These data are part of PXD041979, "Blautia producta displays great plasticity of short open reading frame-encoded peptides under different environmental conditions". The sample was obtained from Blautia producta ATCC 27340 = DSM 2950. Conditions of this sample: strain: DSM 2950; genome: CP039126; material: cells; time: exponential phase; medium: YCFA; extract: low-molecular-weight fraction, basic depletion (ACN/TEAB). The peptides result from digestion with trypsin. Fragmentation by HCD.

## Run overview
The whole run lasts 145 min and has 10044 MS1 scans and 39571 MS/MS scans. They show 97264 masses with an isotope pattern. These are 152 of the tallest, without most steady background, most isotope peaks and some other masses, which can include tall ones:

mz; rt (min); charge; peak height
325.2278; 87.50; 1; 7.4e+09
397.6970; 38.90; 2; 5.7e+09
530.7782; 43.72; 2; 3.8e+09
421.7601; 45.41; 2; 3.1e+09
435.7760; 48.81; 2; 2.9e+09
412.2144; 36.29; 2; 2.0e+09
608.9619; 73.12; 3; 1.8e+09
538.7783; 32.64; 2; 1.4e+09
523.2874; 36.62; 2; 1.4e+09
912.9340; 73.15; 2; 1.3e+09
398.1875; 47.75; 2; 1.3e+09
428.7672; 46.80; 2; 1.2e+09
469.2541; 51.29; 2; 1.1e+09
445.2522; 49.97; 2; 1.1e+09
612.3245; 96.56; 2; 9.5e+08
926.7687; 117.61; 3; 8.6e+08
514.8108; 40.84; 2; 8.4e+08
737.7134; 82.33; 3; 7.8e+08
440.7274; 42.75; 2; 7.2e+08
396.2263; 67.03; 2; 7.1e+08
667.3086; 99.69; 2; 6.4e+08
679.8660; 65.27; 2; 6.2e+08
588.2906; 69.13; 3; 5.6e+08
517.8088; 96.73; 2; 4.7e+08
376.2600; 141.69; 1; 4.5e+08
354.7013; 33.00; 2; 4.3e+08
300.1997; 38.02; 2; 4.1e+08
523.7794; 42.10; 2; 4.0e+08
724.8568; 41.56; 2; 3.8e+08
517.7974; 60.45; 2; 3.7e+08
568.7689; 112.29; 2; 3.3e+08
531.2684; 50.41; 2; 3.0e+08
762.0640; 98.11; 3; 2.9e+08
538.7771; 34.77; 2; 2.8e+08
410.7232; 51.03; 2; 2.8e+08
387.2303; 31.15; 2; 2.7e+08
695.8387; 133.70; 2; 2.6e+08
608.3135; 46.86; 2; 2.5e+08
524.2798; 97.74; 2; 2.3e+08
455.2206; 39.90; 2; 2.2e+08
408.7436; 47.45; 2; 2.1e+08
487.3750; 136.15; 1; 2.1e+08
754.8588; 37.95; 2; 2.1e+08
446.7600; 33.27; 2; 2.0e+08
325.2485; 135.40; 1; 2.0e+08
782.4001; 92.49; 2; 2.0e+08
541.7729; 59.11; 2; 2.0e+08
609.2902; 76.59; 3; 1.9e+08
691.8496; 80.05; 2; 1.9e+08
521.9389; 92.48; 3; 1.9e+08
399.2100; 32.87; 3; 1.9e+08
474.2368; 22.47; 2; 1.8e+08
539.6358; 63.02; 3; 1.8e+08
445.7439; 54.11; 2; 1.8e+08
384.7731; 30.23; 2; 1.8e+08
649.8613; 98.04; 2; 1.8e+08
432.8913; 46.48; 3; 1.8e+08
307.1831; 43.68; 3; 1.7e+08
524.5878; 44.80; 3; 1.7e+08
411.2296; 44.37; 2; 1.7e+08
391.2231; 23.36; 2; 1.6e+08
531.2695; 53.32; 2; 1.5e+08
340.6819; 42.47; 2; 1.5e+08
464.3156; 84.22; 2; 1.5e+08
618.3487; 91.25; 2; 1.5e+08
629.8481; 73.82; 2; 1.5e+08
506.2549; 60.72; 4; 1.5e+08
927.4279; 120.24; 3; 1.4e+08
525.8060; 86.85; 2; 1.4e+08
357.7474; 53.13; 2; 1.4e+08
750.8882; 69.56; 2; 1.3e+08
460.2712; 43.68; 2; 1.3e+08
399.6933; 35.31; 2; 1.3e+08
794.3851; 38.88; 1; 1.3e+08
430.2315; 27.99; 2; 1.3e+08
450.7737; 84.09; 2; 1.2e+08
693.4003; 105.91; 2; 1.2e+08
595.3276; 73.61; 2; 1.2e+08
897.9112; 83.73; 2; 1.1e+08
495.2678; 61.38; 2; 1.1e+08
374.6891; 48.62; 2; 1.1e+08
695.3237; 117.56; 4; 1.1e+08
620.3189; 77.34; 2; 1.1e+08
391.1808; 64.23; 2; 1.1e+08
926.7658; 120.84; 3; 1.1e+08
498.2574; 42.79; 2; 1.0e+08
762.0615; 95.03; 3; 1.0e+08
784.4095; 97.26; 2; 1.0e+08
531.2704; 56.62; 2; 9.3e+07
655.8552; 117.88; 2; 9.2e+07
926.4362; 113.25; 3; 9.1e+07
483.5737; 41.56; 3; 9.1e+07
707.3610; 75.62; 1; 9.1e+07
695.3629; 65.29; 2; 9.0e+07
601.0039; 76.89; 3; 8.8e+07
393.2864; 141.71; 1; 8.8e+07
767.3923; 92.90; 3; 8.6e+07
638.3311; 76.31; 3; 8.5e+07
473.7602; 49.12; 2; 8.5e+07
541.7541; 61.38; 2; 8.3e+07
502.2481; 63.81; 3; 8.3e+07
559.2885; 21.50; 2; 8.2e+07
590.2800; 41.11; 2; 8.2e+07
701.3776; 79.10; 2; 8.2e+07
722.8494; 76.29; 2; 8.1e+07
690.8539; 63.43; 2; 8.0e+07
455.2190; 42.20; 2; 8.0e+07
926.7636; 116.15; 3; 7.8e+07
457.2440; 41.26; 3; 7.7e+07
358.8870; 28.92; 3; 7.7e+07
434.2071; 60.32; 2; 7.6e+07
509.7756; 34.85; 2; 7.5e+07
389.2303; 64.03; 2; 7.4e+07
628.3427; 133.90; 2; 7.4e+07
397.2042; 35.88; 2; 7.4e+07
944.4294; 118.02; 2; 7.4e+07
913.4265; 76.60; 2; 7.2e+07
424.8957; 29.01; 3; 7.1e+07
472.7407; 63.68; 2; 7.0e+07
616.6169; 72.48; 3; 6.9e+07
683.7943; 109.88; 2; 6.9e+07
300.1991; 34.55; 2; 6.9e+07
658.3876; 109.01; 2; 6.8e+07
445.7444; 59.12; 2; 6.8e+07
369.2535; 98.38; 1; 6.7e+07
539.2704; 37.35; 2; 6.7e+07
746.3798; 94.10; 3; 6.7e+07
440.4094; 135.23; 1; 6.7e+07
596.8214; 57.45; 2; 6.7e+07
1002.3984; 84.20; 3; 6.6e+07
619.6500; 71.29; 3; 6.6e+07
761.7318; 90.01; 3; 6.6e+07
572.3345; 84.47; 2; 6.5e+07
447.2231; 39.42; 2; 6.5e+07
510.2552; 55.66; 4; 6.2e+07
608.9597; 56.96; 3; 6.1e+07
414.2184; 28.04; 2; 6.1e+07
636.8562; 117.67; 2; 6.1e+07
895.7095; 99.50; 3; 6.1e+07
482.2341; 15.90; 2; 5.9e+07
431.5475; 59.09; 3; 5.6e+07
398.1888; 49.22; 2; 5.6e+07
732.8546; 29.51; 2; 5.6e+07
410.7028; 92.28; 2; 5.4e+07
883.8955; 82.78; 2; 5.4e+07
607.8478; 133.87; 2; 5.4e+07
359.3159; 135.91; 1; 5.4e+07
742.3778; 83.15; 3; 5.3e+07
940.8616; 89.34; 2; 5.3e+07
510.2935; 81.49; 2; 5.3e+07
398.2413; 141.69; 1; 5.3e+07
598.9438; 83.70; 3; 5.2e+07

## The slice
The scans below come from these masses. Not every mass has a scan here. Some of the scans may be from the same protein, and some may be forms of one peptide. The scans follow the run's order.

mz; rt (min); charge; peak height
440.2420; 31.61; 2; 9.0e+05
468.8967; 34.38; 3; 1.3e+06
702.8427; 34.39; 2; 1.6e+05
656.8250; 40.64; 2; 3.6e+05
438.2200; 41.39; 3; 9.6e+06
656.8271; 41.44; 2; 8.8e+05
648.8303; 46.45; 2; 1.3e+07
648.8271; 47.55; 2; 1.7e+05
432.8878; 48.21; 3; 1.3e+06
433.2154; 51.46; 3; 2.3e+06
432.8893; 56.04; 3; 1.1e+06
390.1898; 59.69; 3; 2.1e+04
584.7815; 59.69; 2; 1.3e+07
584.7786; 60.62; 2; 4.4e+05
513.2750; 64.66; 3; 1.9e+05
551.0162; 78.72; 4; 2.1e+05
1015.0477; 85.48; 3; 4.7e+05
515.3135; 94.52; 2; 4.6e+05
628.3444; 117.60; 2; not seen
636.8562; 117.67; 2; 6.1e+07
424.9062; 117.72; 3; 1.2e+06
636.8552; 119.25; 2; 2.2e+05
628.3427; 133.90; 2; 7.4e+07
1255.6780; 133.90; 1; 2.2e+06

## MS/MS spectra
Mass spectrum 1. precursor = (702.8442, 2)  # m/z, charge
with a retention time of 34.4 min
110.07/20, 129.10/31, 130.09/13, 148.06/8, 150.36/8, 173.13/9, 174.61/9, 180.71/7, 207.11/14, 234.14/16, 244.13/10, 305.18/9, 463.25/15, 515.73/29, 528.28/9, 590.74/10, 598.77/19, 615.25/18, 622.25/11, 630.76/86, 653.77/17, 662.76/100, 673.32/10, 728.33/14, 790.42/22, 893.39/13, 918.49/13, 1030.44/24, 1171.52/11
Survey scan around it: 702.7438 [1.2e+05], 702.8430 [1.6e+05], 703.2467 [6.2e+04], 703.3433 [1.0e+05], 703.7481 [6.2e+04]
Identified fragments: y_2 at 234.14, y_3 at 305.18, y_5 at 463.25, y_8 at 790.42, y_9 at 918.49, y_10^2+ at 528.28, b_5 at 615.25, b_6 at 728.33, b_11 at 1171.52, y_1-18 at 129.10, y_1-17 at 130.09, a_2 at 207.11, immonium H at 110.07
Possible peptides:
1. AYDHQLVDASASK (95%)
Source protein: Small ribosomal subunit protein uS10 (rpsJ, A0ABX6JBP5)

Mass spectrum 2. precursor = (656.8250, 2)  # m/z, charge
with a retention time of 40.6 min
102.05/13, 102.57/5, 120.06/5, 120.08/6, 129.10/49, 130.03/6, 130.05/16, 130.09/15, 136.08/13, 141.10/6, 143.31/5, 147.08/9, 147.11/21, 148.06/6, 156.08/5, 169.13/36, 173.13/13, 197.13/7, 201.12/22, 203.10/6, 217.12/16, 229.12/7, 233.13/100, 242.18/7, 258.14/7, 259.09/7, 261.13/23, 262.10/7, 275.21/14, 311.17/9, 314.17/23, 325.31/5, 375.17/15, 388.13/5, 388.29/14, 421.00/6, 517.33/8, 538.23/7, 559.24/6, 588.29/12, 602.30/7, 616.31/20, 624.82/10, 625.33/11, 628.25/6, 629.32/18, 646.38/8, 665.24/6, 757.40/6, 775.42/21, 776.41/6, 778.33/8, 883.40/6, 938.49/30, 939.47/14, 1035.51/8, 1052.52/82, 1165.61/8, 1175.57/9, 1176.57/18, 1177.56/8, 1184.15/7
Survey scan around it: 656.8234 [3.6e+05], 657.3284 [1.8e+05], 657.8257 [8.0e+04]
Identified fragments: y_1 at 147.11, y_2 at 275.21, y_3 at 388.29, y_4 at 517.33, y_5 at 646.38, y_6 at 775.42, y_8 at 1052.52, y_9 at 1165.61, b_2 at 261.13, b_3 at 375.17, b_4 at 538.23, y_1-18 at 129.10, y_1-17 at 130.09, y_6-18 at 757.40, b_2-64 at 197.13, b_3-64 at 311.17, a_2 at 233.13, prec-64^2+ at 624.82, int(LK) at 242.18, int(EE) at 259.09, immonium E at 102.05, immonium Y at 136.08, prec-64^2+ isotope at 625.33
Possible peptides:
1. M[+15.9949]INYEEELKK (99%)
Source protein: Uncharacterized protein (BLCOC_09320, A0ABZ0U5V3)

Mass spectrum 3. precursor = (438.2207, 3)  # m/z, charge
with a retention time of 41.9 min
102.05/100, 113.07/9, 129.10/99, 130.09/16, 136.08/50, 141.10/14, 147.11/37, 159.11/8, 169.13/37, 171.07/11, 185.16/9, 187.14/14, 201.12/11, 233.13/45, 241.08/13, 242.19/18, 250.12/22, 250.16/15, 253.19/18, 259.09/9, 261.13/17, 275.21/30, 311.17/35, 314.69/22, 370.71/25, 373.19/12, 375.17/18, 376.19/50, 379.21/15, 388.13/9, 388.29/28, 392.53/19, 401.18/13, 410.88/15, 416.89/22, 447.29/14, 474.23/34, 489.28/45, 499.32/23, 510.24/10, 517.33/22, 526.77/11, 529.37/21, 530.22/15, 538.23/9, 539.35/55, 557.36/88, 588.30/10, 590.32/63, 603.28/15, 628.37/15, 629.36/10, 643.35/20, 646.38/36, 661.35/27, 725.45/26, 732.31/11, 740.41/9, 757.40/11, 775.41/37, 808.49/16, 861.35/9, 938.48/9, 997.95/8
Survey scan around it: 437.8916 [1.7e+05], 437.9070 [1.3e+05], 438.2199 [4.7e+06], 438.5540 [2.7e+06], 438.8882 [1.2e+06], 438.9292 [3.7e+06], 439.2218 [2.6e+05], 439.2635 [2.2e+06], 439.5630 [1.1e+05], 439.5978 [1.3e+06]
The same neutral mass as scan 2, at another charge. Shared peaks include that scan's b_3, b_4, y_1, y_2, y_3, y_4, y_5 and y_6.
Identified fragments: y_1 at 147.11, y_2 at 275.21, y_3 at 388.29, y_4 at 517.33, y_5 at 646.38, y_6 at 775.41, y_7 at 938.48, y_8^2+ at 526.77, b_2 at 261.13, b_3 at 375.17, b_4 at 538.23, y_1-18 at 129.10, y_1-17 at 130.09, y_4-18 at 499.32, y_4-18^2+ at 250.16, y_5-18 at 628.37, y_5-18^2+ at 314.69, y_6-18 at 757.40, y_6-18^2+ at 379.21, b_3-64 at 311.17, b_4-64 at 474.23, b_5-64 at 603.28, b_6-64 at 732.31, a_2 at 233.13, a_4 at 510.24, prec-64^3+ at 416.89, immonium E at 102.05, immonium Y at 136.08
Possible peptides:
1. M[+15.9949]INYEEELKK (99%)
Source protein: Uncharacterized protein (BLCOC_09320, A0ABZ0U5V3)

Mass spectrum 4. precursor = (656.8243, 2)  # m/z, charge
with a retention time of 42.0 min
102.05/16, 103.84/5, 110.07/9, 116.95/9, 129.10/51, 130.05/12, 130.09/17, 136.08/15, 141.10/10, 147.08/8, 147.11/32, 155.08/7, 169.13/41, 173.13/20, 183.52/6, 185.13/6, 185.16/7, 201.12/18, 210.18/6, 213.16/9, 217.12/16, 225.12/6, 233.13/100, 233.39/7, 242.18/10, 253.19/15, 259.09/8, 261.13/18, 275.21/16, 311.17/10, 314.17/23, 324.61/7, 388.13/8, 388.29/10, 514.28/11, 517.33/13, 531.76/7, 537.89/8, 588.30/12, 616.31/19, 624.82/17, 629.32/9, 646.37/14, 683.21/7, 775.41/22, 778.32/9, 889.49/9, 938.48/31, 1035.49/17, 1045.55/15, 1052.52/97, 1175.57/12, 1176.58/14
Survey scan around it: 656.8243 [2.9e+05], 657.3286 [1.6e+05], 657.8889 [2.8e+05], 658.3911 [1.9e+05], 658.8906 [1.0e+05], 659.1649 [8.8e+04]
Same precursor as scan 2. Recurring here: scan 2's b_2, y_1, y_2, y_3, y_4, y_5, y_6 and y_8.
Identified fragments: y_1 at 147.11, y_2 at 275.21, y_3 at 388.29, y_4 at 517.33, y_5 at 646.37, y_6 at 775.41, y_7 at 938.48, y_8 at 1052.52, b_2 at 261.13, y_1-18 at 129.10, y_1-17 at 130.09, y_8-17 at 1035.49, b_3-64 at 311.17, a_2 at 233.13, prec-64^2+ at 624.82, int(LK) at 242.18, int(EE) at 259.09, immonium E at 102.05, immonium Y at 136.08
Possible peptides:
1. M[+15.9949]INYEEELKK (99%)
Source protein: Uncharacterized protein (BLCOC_09320, A0ABZ0U5V3)

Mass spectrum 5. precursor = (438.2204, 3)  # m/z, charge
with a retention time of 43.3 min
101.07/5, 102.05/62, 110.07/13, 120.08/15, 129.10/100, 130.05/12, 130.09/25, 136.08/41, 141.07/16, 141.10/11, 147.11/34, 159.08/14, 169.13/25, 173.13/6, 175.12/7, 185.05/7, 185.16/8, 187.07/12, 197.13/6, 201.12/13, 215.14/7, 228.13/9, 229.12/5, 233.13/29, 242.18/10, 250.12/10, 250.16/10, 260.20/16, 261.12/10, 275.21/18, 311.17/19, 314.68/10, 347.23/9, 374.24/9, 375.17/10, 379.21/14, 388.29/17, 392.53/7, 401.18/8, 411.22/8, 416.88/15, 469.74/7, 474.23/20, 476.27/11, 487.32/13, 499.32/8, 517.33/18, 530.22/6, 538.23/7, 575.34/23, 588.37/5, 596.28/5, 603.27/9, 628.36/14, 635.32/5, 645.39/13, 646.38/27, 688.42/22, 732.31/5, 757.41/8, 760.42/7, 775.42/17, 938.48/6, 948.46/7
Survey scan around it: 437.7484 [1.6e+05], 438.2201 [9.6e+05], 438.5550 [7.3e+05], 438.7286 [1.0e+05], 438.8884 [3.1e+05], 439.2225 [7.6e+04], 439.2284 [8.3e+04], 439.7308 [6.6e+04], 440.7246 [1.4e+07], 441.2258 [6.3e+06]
The same precursor as scan 3. Recurring here: that scan's b_4, y_1, y_2, y_3, y_4, y_5, y_6 and y_7.
Identified fragments: y_1 at 147.11, y_2 at 275.21, y_3 at 388.29, y_4 at 517.33, y_5 at 646.38, y_6 at 775.42, y_7 at 938.48, y_7^2+ at 469.74, b_2 at 261.12, b_3 at 375.17, b_4 at 538.23, y_1-18 at 129.10, y_1-17 at 130.09, y_4-18 at 499.32, y_4-18^2+ at 250.16, y_5-18 at 628.36, y_5-18^2+ at 314.68, y_6-18 at 757.41, y_6-18^2+ at 379.21, b_2-64 at 197.13, b_3-64 at 311.17, b_4-64 at 474.23, b_5-64 at 603.27, b_6-64 at 732.31, a_2 at 233.13, prec-64^3+ at 416.88, immonium E at 102.05, immonium Y at 136.08
Possible peptides:
1. M[+15.9949]INYEEELKK (99%)
Source protein: Uncharacterized protein (BLCOC_09320, A0ABZ0U5V3)

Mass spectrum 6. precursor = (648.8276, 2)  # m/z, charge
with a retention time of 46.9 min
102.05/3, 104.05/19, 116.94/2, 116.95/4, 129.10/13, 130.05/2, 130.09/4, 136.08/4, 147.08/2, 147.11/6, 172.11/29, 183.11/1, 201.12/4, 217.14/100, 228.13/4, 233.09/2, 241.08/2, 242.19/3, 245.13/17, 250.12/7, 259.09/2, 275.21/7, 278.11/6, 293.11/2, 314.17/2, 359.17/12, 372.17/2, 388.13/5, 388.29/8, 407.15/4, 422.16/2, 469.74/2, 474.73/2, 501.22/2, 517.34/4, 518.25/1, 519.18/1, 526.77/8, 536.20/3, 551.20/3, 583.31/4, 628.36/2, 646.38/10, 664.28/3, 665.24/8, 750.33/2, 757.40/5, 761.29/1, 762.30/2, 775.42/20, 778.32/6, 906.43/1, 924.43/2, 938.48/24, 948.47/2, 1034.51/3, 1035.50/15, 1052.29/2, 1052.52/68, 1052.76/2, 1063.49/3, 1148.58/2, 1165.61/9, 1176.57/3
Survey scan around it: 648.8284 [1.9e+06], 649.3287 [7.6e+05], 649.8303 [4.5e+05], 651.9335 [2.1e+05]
Relative to scan 4, the neutral mass is about 15.99 Da lighter. The peaks in common include that scan's y_1, y_2, y_3, y_4, y_5, y_6, y_7 and y_8. Moved by the same mass: that scan's b_2 to 245.13.
Identified fragments: y_1 at 147.11, y_2 at 275.21, y_3 at 388.29, y_4 at 517.34, y_5 at 646.38, y_6 at 775.42, y_7 at 938.48, y_7^2+ at 469.74, y_8 at 1052.52, y_8^2+ at 526.77, y_9 at 1165.61, y_9^2+ at 583.31, b_2 at 245.13, b_3 at 359.17, y_1-18 at 129.10, y_1-17 at 130.09, y_5-18 at 628.36, y_6-18 at 757.40, y_8-18 at 1034.51, y_8-17 at 1035.50, y_8-17^2+ at 518.25, y_9-17 at 1148.58, a_2 at 217.14, int(IN) at 228.13, int(EE-18) at 241.08, int(LK) at 242.19, int(NY-28) at 250.12, int(EE) at 259.09, int(NY) at 278.11, int(YE) at 293.11, int(EEL) at 372.17, int(EEE) at 388.13, int(NYE) at 407.15, int(YEE) at 422.16, int(EEEL) at 501.22, int(NYEE) at 536.20, int(YEEE) at 551.20, immonium E at 102.05, immonium M at 104.05, immonium Y at 136.08
Possible peptides:
1. MINYEEELKK (99%)
Source protein: Uncharacterized protein (BLCOC_09320, A0ABZ0U5V3)

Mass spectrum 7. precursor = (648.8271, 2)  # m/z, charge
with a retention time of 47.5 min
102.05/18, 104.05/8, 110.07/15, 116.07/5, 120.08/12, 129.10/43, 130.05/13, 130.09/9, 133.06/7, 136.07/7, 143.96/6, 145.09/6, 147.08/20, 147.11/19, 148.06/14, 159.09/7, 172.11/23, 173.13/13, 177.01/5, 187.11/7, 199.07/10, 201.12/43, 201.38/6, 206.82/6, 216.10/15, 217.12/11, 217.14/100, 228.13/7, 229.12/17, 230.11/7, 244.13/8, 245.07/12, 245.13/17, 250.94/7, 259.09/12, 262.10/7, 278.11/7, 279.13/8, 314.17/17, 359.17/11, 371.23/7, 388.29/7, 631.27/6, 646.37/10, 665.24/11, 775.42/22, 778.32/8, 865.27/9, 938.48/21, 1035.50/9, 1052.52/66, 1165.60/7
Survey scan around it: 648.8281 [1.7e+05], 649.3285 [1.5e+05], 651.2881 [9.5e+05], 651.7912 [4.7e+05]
The same precursor as scan 6. Shared peaks include scan 6's b_3, y_1, y_3, y_5, y_6, y_7, y_8 and y_9.
Identified fragments: y_1 at 147.11, y_3 at 388.29, y_5 at 646.37, y_6 at 775.42, y_7 at 938.48, y_8 at 1052.52, y_9 at 1165.60, b_2 at 245.13, b_3 at 359.17, y_1-18 at 129.10, y_1-17 at 130.09, y_8-17 at 1035.50, a_2 at 217.14, int(IN) at 228.13, int(EE) at 259.09, int(NY) at 278.11, int(ELK) at 371.23, immonium E at 102.05, immonium M at 104.05, immonium Y at 136.07
Possible peptides:
1. MINYEEELKK (99%)
Source protein: Uncharacterized protein (BLCOC_09320, A0ABZ0U5V3)

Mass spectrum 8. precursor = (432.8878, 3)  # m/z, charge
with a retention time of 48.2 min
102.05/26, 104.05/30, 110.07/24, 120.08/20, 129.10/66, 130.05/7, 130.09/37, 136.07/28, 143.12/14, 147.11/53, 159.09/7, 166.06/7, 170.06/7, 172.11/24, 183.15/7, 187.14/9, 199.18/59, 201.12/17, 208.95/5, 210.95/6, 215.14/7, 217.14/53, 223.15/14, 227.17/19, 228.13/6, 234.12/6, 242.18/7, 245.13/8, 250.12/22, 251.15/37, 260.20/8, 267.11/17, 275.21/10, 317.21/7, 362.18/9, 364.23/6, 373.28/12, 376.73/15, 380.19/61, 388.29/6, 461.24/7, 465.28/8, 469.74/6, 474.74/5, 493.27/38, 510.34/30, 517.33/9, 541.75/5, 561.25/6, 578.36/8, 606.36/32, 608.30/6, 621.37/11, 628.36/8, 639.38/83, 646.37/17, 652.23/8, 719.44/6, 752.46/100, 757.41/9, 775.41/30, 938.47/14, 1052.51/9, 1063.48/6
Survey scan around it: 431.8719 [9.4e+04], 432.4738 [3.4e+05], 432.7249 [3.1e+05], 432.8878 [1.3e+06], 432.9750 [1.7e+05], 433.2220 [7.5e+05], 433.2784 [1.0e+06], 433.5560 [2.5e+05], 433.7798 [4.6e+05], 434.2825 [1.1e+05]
Same neutral mass as scan 6, in a different charge state. Shared peaks include scan 6's y_2, y_3, y_4, y_5, y_6, y_7, y_7^2+ and y_8.
Identified fragments: y_1 at 147.11, y_2 at 275.21, y_3 at 388.29, y_4 at 517.33, y_5 at 646.37, y_6 at 775.41, y_7 at 938.47, y_7^2+ at 469.74, y_8 at 1052.51, b_2 at 245.13, y_1-18 at 129.10, y_1-17 at 130.09, y_5-18 at 628.36, y_6-18 at 757.41, a_2 at 217.14, immonium E at 102.05, immonium M at 104.05, immonium Y at 136.07
Possible peptides:
1. MINYEEELKK (99%)
Source protein: Uncharacterized protein (BLCOC_09320, A0ABZ0U5V3)

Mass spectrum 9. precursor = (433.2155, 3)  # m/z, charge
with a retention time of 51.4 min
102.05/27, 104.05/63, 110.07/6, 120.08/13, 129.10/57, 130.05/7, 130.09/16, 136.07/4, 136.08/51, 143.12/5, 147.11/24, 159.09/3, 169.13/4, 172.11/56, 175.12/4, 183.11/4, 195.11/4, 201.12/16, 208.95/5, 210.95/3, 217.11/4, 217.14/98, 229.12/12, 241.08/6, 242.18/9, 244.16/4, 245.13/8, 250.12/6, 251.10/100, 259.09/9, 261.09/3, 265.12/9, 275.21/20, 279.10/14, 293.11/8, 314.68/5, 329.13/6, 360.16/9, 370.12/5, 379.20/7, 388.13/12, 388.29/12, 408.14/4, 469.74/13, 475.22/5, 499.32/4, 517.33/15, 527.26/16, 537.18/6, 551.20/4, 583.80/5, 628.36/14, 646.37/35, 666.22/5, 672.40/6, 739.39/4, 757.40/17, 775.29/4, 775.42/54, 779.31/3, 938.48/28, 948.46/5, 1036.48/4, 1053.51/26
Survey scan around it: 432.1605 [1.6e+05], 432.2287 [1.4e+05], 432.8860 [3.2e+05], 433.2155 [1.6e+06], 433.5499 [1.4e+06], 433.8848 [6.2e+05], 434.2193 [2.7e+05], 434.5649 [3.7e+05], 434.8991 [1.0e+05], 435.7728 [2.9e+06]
Compared with scan 8, the neutral mass is about 0.98 Da heavier. Shared peaks include that scan's y_1, y_2, y_3, y_4, y_5, y_6, y_7 and y_7^2+. Shifted by that mass: that scan's y_8 to 1053.51.
Identified fragments: y_1 at 147.11, y_2 at 275.21, y_3 at 388.29, y_4 at 517.33, y_5 at 646.37, y_6 at 775.42, y_7 at 938.48, y_7^2+ at 469.74, y_8 at 1053.51, y_8^2+ at 527.26, y_9^2+ at 583.80, b_2 at 245.13, b_3 at 360.16, y_1-18 at 129.10, y_1-17 at 130.09, y_4-18 at 499.32, y_5-18 at 628.36, y_5-18^2+ at 314.68, y_6-18 at 757.40, y_6-18^2+ at 379.20, y_8-17 at 1036.48, a_2 at 217.14, int(IN[+0.9840]-28) at 201.12, int(IN[+0.9840]) at 229.12, int(EE-18) at 241.08, int(LK) at 242.18, int(N[+0.9840]Y-28) at 251.10, int(EE) at 259.09, int(YE-28) at 265.12, int(N[+0.9840]Y) at 279.10, int(YE) at 293.11, int(EEE-18) at 370.12, int(EEE) at 388.13, int(N[+0.9840]YE) at 408.14, int(N[+0.9840]YEE) at 537.18, int(YEEE) at 551.20, immonium E at 102.05, immonium M at 104.05, immonium Y at 136.08
Possible peptides:
1. MIN[+0.9840]YEEELKK (99%)
Source protein: Uncharacterized protein (BLCOC_09320, A0ABZ0U5V3)

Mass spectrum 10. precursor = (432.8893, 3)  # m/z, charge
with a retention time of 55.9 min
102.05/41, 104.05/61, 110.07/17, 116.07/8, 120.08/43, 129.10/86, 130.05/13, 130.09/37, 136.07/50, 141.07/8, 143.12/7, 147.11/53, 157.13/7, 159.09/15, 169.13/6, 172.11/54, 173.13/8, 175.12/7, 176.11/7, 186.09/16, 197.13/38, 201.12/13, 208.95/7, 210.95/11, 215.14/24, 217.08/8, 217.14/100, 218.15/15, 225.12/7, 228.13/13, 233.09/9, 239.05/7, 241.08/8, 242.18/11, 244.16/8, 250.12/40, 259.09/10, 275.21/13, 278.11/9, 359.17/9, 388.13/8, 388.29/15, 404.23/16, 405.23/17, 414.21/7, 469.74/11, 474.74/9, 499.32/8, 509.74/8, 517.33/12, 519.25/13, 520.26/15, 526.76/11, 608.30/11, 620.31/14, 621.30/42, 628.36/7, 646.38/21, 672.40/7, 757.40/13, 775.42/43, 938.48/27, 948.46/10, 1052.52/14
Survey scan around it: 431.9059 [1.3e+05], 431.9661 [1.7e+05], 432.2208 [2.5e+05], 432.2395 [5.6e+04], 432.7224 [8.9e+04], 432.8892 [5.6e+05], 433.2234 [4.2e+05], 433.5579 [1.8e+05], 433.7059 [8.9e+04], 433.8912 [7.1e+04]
Same precursor as scan 8, but 8 min later. The peaks in common include that scan's y_2, y_3, y_4, y_5, y_6, y_7, y_7^2+ and y_8.
Identified fragments: y_1 at 147.11, y_2 at 275.21, y_3 at 388.29, y_4 at 517.33, y_5 at 646.38, y_6 at 775.42, y_7 at 938.48, y_7^2+ at 469.74, y_8 at 1052.52, y_8^2+ at 526.76, b_3 at 359.17, y_1-18 at 129.10, y_1-17 at 130.09, y_4-18 at 499.32, y_5-18 at 628.36, y_6-18 at 757.40, a_2 at 217.14, int(EEE) at 388.13, immonium E at 102.05, immonium M at 104.05, immonium Y at 136.07
Possible peptides:
1. MINYEEELKK (99%)
Source protein: Uncharacterized protein (BLCOC_09320, A0ABZ0U5V3)

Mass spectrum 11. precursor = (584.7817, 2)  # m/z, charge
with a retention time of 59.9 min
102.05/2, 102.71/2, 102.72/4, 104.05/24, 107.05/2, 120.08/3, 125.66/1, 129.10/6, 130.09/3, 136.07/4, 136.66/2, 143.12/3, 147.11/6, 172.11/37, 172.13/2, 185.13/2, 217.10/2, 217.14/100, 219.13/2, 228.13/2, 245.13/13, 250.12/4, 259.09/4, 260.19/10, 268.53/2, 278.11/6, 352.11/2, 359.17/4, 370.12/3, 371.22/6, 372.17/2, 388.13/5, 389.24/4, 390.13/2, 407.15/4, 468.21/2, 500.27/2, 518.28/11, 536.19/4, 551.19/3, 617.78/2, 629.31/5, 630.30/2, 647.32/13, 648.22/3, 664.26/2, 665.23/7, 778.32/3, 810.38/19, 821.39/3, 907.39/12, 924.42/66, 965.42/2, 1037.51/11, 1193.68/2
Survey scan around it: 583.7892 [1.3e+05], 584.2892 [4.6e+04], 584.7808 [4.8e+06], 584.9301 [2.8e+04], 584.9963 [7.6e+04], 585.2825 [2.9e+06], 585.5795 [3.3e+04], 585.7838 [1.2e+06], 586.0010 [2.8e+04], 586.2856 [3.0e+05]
Compared with scan 7, the neutral mass is about 128.09 Da lighter. Recurring here: that scan's b_2, b_3 and y_1. Moved by the same mass: scan 7's y_3 to 260.19 (y_2 here), y_5 to 518.28 (y_4 here), y_6 to 647.32 (y_5 here), y_7 to 810.38 (y_6 here), y_8 to 924.42 (y_7 here).
Identified fragments: y_1 at 147.11, y_2 at 260.19, y_3 at 389.24, y_4 at 518.28, y_5 at 647.32, y_6 at 810.38, y_7 at 924.42, y_8 at 1037.51, b_2 at 245.13, b_3 at 359.17, y_1-18 at 129.10, y_1-17 at 130.09, y_3-18 at 371.22, y_4-18 at 500.27, y_5-18 at 629.31, y_5-17 at 630.30, y_7-17 at 907.39, a_2 at 217.14, int(IN) at 228.13, int(NY-28) at 250.12, int(EE) at 259.09, int(NY) at 278.11, int(EEE-18) at 370.12, int(EEL) at 372.17, int(EEE) at 388.13, int(NYE) at 407.15, int(NYEE) at 536.19, int(YEEE) at 551.19, immonium E at 102.05, immonium M at 104.05, immonium Y at 136.07
Possible peptides:
1. MINYEEELK (99%)
Source protein: Uncharacterized protein (BLCOC_09320, A0ABZ0U5V3)

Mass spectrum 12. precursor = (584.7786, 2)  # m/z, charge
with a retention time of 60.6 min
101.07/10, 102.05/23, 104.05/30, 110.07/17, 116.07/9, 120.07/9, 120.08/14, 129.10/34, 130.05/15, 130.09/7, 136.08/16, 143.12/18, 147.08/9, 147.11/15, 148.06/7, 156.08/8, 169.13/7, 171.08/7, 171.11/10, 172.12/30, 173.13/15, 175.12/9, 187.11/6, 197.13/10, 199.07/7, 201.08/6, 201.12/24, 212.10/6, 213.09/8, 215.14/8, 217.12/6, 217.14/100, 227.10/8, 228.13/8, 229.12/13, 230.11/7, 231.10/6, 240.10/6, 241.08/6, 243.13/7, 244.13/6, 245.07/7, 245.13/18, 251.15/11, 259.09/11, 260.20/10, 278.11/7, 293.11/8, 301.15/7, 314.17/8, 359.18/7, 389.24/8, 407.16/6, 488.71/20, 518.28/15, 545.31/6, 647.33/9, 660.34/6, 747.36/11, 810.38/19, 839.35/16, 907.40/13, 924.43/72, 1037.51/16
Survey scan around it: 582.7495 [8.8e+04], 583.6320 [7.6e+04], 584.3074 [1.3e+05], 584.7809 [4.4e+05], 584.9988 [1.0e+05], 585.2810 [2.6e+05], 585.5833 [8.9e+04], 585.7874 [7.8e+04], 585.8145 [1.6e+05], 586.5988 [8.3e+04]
Same precursor as scan 11. The peaks in common include that scan's b_3, y_1, y_2, y_3, y_4, y_6, y_7 and y_8.
Identified fragments: y_1 at 147.11, y_2 at 260.20, y_3 at 389.24, y_4 at 518.28, y_6 at 810.38, y_7 at 924.43, y_8 at 1037.51, b_2 at 245.13, b_3 at 359.18, y_1-18 at 129.10, y_1-17 at 130.09, y_7-17 at 907.40, a_2 at 217.14, int(EL-28) at 215.14, int(IN) at 228.13, int(EE-28) at 231.10, int(EE-18) at 241.08, int(EL) at 243.13, int(EE) at 259.09, int(NY) at 278.11, int(YE) at 293.11, int(NYE) at 407.16, immonium E at 102.05, immonium M at 104.05, immonium Y at 136.08
Possible peptides:
1. MINYEEELK (98%)
Source protein: Uncharacterized protein (BLCOC_09320, A0ABZ0U5V3)

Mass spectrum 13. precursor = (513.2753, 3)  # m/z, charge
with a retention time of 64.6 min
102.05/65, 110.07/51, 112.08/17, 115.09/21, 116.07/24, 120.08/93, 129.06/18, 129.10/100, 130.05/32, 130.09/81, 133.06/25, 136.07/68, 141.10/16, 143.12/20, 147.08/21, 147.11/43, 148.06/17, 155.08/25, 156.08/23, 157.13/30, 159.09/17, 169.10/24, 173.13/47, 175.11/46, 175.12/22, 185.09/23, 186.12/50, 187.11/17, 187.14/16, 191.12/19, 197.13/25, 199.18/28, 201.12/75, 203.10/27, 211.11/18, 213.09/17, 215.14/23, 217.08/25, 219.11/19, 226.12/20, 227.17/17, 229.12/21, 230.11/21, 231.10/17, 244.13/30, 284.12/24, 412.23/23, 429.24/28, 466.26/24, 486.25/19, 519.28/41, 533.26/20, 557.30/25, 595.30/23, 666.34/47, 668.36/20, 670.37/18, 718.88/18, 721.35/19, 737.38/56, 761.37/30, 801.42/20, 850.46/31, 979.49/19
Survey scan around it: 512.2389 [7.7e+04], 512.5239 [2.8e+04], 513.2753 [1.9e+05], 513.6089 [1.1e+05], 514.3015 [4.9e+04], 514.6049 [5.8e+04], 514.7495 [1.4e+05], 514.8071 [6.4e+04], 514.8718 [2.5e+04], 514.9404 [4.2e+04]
Identified fragments: y_1 at 147.11, y_4 at 466.26, y_5 at 595.30, y_6 at 666.34, y_7 at 737.38, y_8 at 850.46, y_9 at 979.49, y_12^2+ at 668.36, y_13^2+ at 718.88, b_2 at 203.10, b_7 at 801.42, y_1-18 at 129.10, y_1-17 at 130.09, b_2-18 at 185.09, a_2 at 175.11, int(LDKE) at 486.25, immonium E at 102.05, immonium Y at 136.07
Possible peptides:
1. TTLDKELAAEYGVK (99%)
Source protein: TIGR04076 family protein (GXM18_10000, A0ABX6J6S2)

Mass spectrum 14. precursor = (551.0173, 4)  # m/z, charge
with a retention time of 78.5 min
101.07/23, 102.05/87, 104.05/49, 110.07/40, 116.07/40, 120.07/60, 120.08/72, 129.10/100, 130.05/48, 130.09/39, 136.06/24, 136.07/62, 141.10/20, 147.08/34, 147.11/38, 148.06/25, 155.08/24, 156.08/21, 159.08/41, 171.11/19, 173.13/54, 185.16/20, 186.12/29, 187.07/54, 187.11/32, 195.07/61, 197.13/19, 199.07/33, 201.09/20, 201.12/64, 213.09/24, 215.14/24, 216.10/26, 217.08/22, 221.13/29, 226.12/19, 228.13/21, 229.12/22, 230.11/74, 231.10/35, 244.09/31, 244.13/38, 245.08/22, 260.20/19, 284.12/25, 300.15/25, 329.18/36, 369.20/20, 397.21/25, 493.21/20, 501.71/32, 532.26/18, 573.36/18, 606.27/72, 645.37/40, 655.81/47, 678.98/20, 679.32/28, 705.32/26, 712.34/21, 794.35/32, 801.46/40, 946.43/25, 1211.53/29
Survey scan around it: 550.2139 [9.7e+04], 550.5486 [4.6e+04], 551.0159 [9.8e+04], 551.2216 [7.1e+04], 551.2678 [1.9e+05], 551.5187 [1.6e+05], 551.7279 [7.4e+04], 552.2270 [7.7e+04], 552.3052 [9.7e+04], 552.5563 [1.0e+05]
Identified fragments: y_3 at 369.20, y_4 at 532.26, y_5 at 679.32, y_6 at 794.35, y_10 at 1211.53, y_10^2+ at 606.27, y_11^2+ at 655.81, y_12^2+ at 712.34, immonium M at 104.05, immonium H at 110.07, immonium F at 120.08, immonium Y at 136.07
Possible peptides:
1. MNTFGLNIVSSDKDFYHGR (90%)
Source protein: ATP synthase epsilon chain (atpC, A0ABX6J4H5)

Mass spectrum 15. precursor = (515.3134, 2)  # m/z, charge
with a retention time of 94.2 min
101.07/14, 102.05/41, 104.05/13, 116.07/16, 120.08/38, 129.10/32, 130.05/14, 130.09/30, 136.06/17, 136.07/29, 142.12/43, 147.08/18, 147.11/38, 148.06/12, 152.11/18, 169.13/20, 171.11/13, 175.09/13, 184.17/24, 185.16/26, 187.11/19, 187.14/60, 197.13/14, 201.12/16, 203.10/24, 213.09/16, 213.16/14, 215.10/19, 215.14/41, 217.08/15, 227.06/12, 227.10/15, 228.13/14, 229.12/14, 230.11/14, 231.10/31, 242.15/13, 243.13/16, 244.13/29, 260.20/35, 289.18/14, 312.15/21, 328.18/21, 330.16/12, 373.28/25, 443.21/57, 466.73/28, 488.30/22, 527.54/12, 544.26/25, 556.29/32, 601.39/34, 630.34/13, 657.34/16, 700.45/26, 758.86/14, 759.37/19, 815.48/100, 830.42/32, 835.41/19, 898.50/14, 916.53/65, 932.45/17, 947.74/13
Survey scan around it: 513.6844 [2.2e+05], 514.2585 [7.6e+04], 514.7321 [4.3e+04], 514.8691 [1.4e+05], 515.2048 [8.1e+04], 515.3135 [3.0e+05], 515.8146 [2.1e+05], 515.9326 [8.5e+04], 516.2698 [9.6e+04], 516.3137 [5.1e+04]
Identified fragments: y_1 at 147.11, y_2 at 260.20, y_3 at 373.28, y_4 at 488.30, y_5 at 601.39, y_6 at 700.45, y_7 at 815.48, y_8 at 916.53, b_2 at 215.14, b_3 at 330.16, b_6 at 657.34, y_1-18 at 129.10, y_1-17 at 130.09, b_2-18 at 197.13, b_3-18 at 312.15, a_2 at 187.14, int(DVI) at 328.18, int(DVID) at 443.21
Possible peptides:
1. LTDVIDILK (99%)
Source protein: Uncharacterized protein (BLCOC_09320, A0ABZ0U5V3)

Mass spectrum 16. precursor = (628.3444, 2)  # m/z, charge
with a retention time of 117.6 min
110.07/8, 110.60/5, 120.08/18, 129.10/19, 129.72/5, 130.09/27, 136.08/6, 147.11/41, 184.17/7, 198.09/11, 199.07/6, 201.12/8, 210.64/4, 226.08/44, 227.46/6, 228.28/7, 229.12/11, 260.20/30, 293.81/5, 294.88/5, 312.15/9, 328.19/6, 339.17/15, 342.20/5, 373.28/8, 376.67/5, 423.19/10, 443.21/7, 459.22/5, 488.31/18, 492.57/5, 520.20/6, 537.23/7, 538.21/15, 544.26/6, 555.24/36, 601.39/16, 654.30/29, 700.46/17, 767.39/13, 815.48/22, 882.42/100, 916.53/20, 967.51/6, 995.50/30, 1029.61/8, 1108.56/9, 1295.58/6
Relative to scan 15, this peptide measures about 226.06 Da heavier. The peaks in common include scan 15's y_1, y_2, y_3, y_4, y_5, y_6, y_7 and y_8.
Identified fragments: y_1 at 147.11, y_2 at 260.20, y_3 at 373.28, y_4 at 488.31, y_5 at 601.39, y_6 at 700.46, y_7 at 815.48, y_8 at 916.53, y_9 at 1029.61, y_1-18 at 129.10, y_1-17 at 130.09, b_4-18 at 423.19, b_5-18 at 538.21, a_2 at 199.07, a_3 at 312.15, int(DVI) at 328.19, int(IDI) at 342.20, int(DVID) at 443.21
Possible peptides:
1. [-17.0265]-QDLTDVIDILK (99%)
Source protein: Uncharacterized protein (BLCOC_09320, A0ABZ0U5V3)

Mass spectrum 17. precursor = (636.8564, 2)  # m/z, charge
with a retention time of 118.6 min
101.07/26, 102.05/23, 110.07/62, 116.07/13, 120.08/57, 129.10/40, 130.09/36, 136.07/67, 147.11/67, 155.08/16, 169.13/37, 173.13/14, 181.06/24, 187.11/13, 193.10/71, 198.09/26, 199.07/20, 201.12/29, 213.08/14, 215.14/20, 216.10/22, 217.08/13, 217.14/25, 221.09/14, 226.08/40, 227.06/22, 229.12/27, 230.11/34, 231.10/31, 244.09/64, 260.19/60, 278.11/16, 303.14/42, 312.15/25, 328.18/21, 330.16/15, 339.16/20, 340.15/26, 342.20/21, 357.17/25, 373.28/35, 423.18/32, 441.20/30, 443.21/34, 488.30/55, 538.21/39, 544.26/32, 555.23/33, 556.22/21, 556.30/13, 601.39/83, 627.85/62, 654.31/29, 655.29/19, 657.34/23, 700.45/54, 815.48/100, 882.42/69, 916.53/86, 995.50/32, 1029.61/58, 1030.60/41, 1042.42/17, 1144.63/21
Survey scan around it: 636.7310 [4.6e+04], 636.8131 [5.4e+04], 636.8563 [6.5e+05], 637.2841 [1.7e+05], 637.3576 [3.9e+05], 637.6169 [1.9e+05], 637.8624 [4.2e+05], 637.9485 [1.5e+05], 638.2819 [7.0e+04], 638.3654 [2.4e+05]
Against scan 16, the neutral mass is about 17.02 Da heavier. The peaks in common include scan 16's y_2, y_3, y_4, y_5, y_6, y_7, y_8 and y_9.
Identified fragments: y_1 at 147.11, y_2 at 260.19, y_3 at 373.28, y_4 at 488.30, y_5 at 601.39, y_6 at 700.45, y_7 at 815.48, y_8 at 916.53, y_9 at 1029.61, y_10 at 1144.63, b_2 at 244.09, b_3 at 357.17, y_1-18 at 129.10, y_1-17 at 130.09, b_2-18 at 226.08, b_2-17 at 227.06, b_3-18 at 339.16, b_3-17 at 340.15, b_4-17 at 441.20, b_5-18 at 555.23, b_5-17 at 556.22, b_6-18 at 654.31, b_6-17 at 655.29, b_8-18 at 882.42, b_9-18 at 995.50, a_1 at 101.07, a_2 at 216.10, prec-18^2+ at 627.85, int(TD-18) at 199.07, int(DL-28) at 201.12, int(LT) at 215.14, int(TD) at 217.08, int(DL) at 229.12, int(DLT-18) at 312.15, int(DVI) at 328.18, int(DLT) at 330.16, int(IDI) at 342.20, int(DVID) at 443.21
Possible peptides:
1. QDLTDVIDILK (99%)
Source protein: Uncharacterized protein (BLCOC_09320, A0ABZ0U5V3)

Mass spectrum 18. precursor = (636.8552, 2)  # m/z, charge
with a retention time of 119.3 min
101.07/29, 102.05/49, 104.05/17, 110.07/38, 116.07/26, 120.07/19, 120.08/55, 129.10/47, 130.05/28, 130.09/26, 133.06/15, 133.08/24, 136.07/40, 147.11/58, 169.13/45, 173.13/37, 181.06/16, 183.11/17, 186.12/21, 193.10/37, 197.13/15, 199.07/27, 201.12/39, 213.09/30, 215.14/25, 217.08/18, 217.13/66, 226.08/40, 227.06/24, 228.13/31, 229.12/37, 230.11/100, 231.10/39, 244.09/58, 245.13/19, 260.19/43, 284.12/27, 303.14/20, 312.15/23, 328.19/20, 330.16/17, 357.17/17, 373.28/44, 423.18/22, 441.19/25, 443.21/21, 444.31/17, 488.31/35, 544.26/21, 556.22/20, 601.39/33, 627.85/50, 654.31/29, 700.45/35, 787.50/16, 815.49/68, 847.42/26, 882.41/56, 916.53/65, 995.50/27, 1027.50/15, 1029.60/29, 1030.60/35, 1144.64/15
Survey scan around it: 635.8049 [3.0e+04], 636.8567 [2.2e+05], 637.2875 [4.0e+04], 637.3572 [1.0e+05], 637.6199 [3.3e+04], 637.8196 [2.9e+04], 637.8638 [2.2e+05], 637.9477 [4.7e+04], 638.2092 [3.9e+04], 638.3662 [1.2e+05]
Same precursor as scan 17. Recurring here: scan 17's y_3, y_4, y_5, y_6, y_7, y_8, y_9 and y_10.
Identified fragments: y_1 at 147.11, y_2 at 260.19, y_3 at 373.28, y_4 at 488.31, y_5 at 601.39, y_6 at 700.45, y_7 at 815.49, y_8 at 916.53, y_9 at 1029.60, y_10 at 1144.64, b_2 at 244.09, b_3 at 357.17, y_1-18 at 129.10, y_1-17 at 130.09, b_2-18 at 226.08, b_2-17 at 227.06, b_4-17 at 441.19, b_5-17 at 556.22, b_6-18 at 654.31, b_8-18 at 882.41, b_9-18 at 995.50, a_1 at 101.07, prec-18^2+ at 627.85, int(DLT-18) at 312.15, int(DVI) at 328.19, int(DLT) at 330.16, int(DVID) at 443.21, y_9 isotope at 1030.60
Possible peptides:
1. QDLTDVIDILK (99%)
Source protein: Uncharacterized protein (BLCOC_09320, A0ABZ0U5V3)

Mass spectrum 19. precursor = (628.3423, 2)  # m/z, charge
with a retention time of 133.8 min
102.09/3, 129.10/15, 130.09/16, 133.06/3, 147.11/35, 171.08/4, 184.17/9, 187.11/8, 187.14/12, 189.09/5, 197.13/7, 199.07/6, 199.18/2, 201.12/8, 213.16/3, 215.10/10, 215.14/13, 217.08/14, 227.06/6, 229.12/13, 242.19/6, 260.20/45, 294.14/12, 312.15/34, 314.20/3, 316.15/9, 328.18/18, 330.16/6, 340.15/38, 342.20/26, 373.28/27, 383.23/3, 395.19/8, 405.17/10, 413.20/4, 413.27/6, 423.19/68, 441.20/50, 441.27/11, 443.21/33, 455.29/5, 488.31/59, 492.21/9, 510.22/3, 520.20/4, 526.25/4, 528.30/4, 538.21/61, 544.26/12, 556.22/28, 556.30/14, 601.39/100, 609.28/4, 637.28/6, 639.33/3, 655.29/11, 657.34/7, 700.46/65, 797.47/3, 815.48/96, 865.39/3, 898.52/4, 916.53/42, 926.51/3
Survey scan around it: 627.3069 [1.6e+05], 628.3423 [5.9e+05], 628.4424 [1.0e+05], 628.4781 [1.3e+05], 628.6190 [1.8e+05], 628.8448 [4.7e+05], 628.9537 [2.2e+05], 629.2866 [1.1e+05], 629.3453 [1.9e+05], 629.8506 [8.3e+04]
The same precursor as scan 16, but 16 min later. The peaks in common include scan 16's y_1, y_2, y_3, y_4, y_5, y_6, y_7 and y_8.
Identified fragments: y_1 at 147.11, y_2 at 260.20, y_3 at 373.28, y_4 at 488.31, y_5 at 601.39, y_6 at 700.46, y_7 at 815.48, y_8 at 916.53, b_2 at 227.06, b_3 at 340.15, b_4 at 441.20, b_5 at 556.22, b_6 at 655.29, y_1-18 at 129.10, y_1-17 at 130.09, y_2-18 at 242.19, y_7-18 at 797.47, y_8-18 at 898.52, b_4-18 at 423.19, b_5-18 at 538.21, b_6-18 at 637.28, b_8-18 at 865.39, a_2 at 199.07, a_3 at 312.15, a_4 at 413.20, int(DV-28) at 187.11, int(LT-28) at 187.14, int(TD-28) at 189.09, int(LT-18) at 197.13, int(DL-28) at 201.12, int(VI) at 213.16, int(DV) at 215.10, int(LT) at 215.14, int(TD) at 217.08, int(DL) at 229.12, int(TDV) at 316.15, int(DVI) at 328.18, int(DLT) at 330.16, int(IDI) at 342.20, int(VIDI) at 441.27, int(DVID) at 443.21, int(IDIL) at 455.29
Possible peptides:
1. [-17.0265]-QDLTDVIDILK (99%)
Source protein: Uncharacterized protein (BLCOC_09320, A0ABZ0U5V3)

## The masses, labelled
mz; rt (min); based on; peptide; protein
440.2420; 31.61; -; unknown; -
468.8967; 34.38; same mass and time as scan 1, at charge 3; AYDHQLVDASASK; rpsJ
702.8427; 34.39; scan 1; AYDHQLVDASASK; rpsJ
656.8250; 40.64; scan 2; M[+15.9949]INYEEELKK; Uncharacterized protein (A0ABZ0U5V3)
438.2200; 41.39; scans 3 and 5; M[+15.9949]INYEEELKK; Uncharacterized protein (A0ABZ0U5V3)
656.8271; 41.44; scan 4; M[+15.9949]INYEEELKK; Uncharacterized protein (A0ABZ0U5V3)
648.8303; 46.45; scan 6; MINYEEELKK; Uncharacterized protein (A0ABZ0U5V3)
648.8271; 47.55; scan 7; MINYEEELKK; Uncharacterized protein (A0ABZ0U5V3)
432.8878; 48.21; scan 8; MINYEEELKK; Uncharacterized protein (A0ABZ0U5V3)
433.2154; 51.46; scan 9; MIN[+0.9840]YEEELKK; Uncharacterized protein (A0ABZ0U5V3)
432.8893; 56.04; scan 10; MINYEEELKK; Uncharacterized protein (A0ABZ0U5V3)
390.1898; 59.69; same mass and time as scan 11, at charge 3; MINYEEELK; Uncharacterized protein (A0ABZ0U5V3)
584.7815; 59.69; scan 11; MINYEEELK; Uncharacterized protein (A0ABZ0U5V3)
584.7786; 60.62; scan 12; MINYEEELK; Uncharacterized protein (A0ABZ0U5V3)
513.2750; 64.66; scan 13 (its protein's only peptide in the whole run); TTLDKELAAEYGVK; TIGR04076 family protein (A0ABX6J6S2) (rests on one peptide)
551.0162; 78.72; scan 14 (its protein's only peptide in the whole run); MNTFGLNIVSSDKDFYHGR; atpC (rests on one peptide)
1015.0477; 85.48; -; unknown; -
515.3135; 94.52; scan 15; LTDVIDILK; Uncharacterized protein (A0ABZ0U5V3)
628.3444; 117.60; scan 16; [-17.0265]-QDLTDVIDILK; Uncharacterized protein (A0ABZ0U5V3)
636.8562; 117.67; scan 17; QDLTDVIDILK; Uncharacterized protein (A0ABZ0U5V3)
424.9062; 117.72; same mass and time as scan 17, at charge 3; QDLTDVIDILK; Uncharacterized protein (A0ABZ0U5V3)
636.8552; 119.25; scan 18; QDLTDVIDILK; Uncharacterized protein (A0ABZ0U5V3)
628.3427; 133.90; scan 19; [-17.0265]-QDLTDVIDILK; Uncharacterized protein (A0ABZ0U5V3)
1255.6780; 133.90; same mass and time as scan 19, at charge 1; [-17.0265]-QDLTDVIDILK; Uncharacterized protein (A0ABZ0U5V3)

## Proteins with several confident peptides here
- Scans 2, 3, 4, 5, 6, 7, 8, 9, 10, 11, 12, 15, 16, 17, 18 and 19: 4 peptides of Uncharacterized protein (BLCOC_09320, A0ABZ0U5V3). These scans cover residues 1-10 and 27-37 of its 49 residues.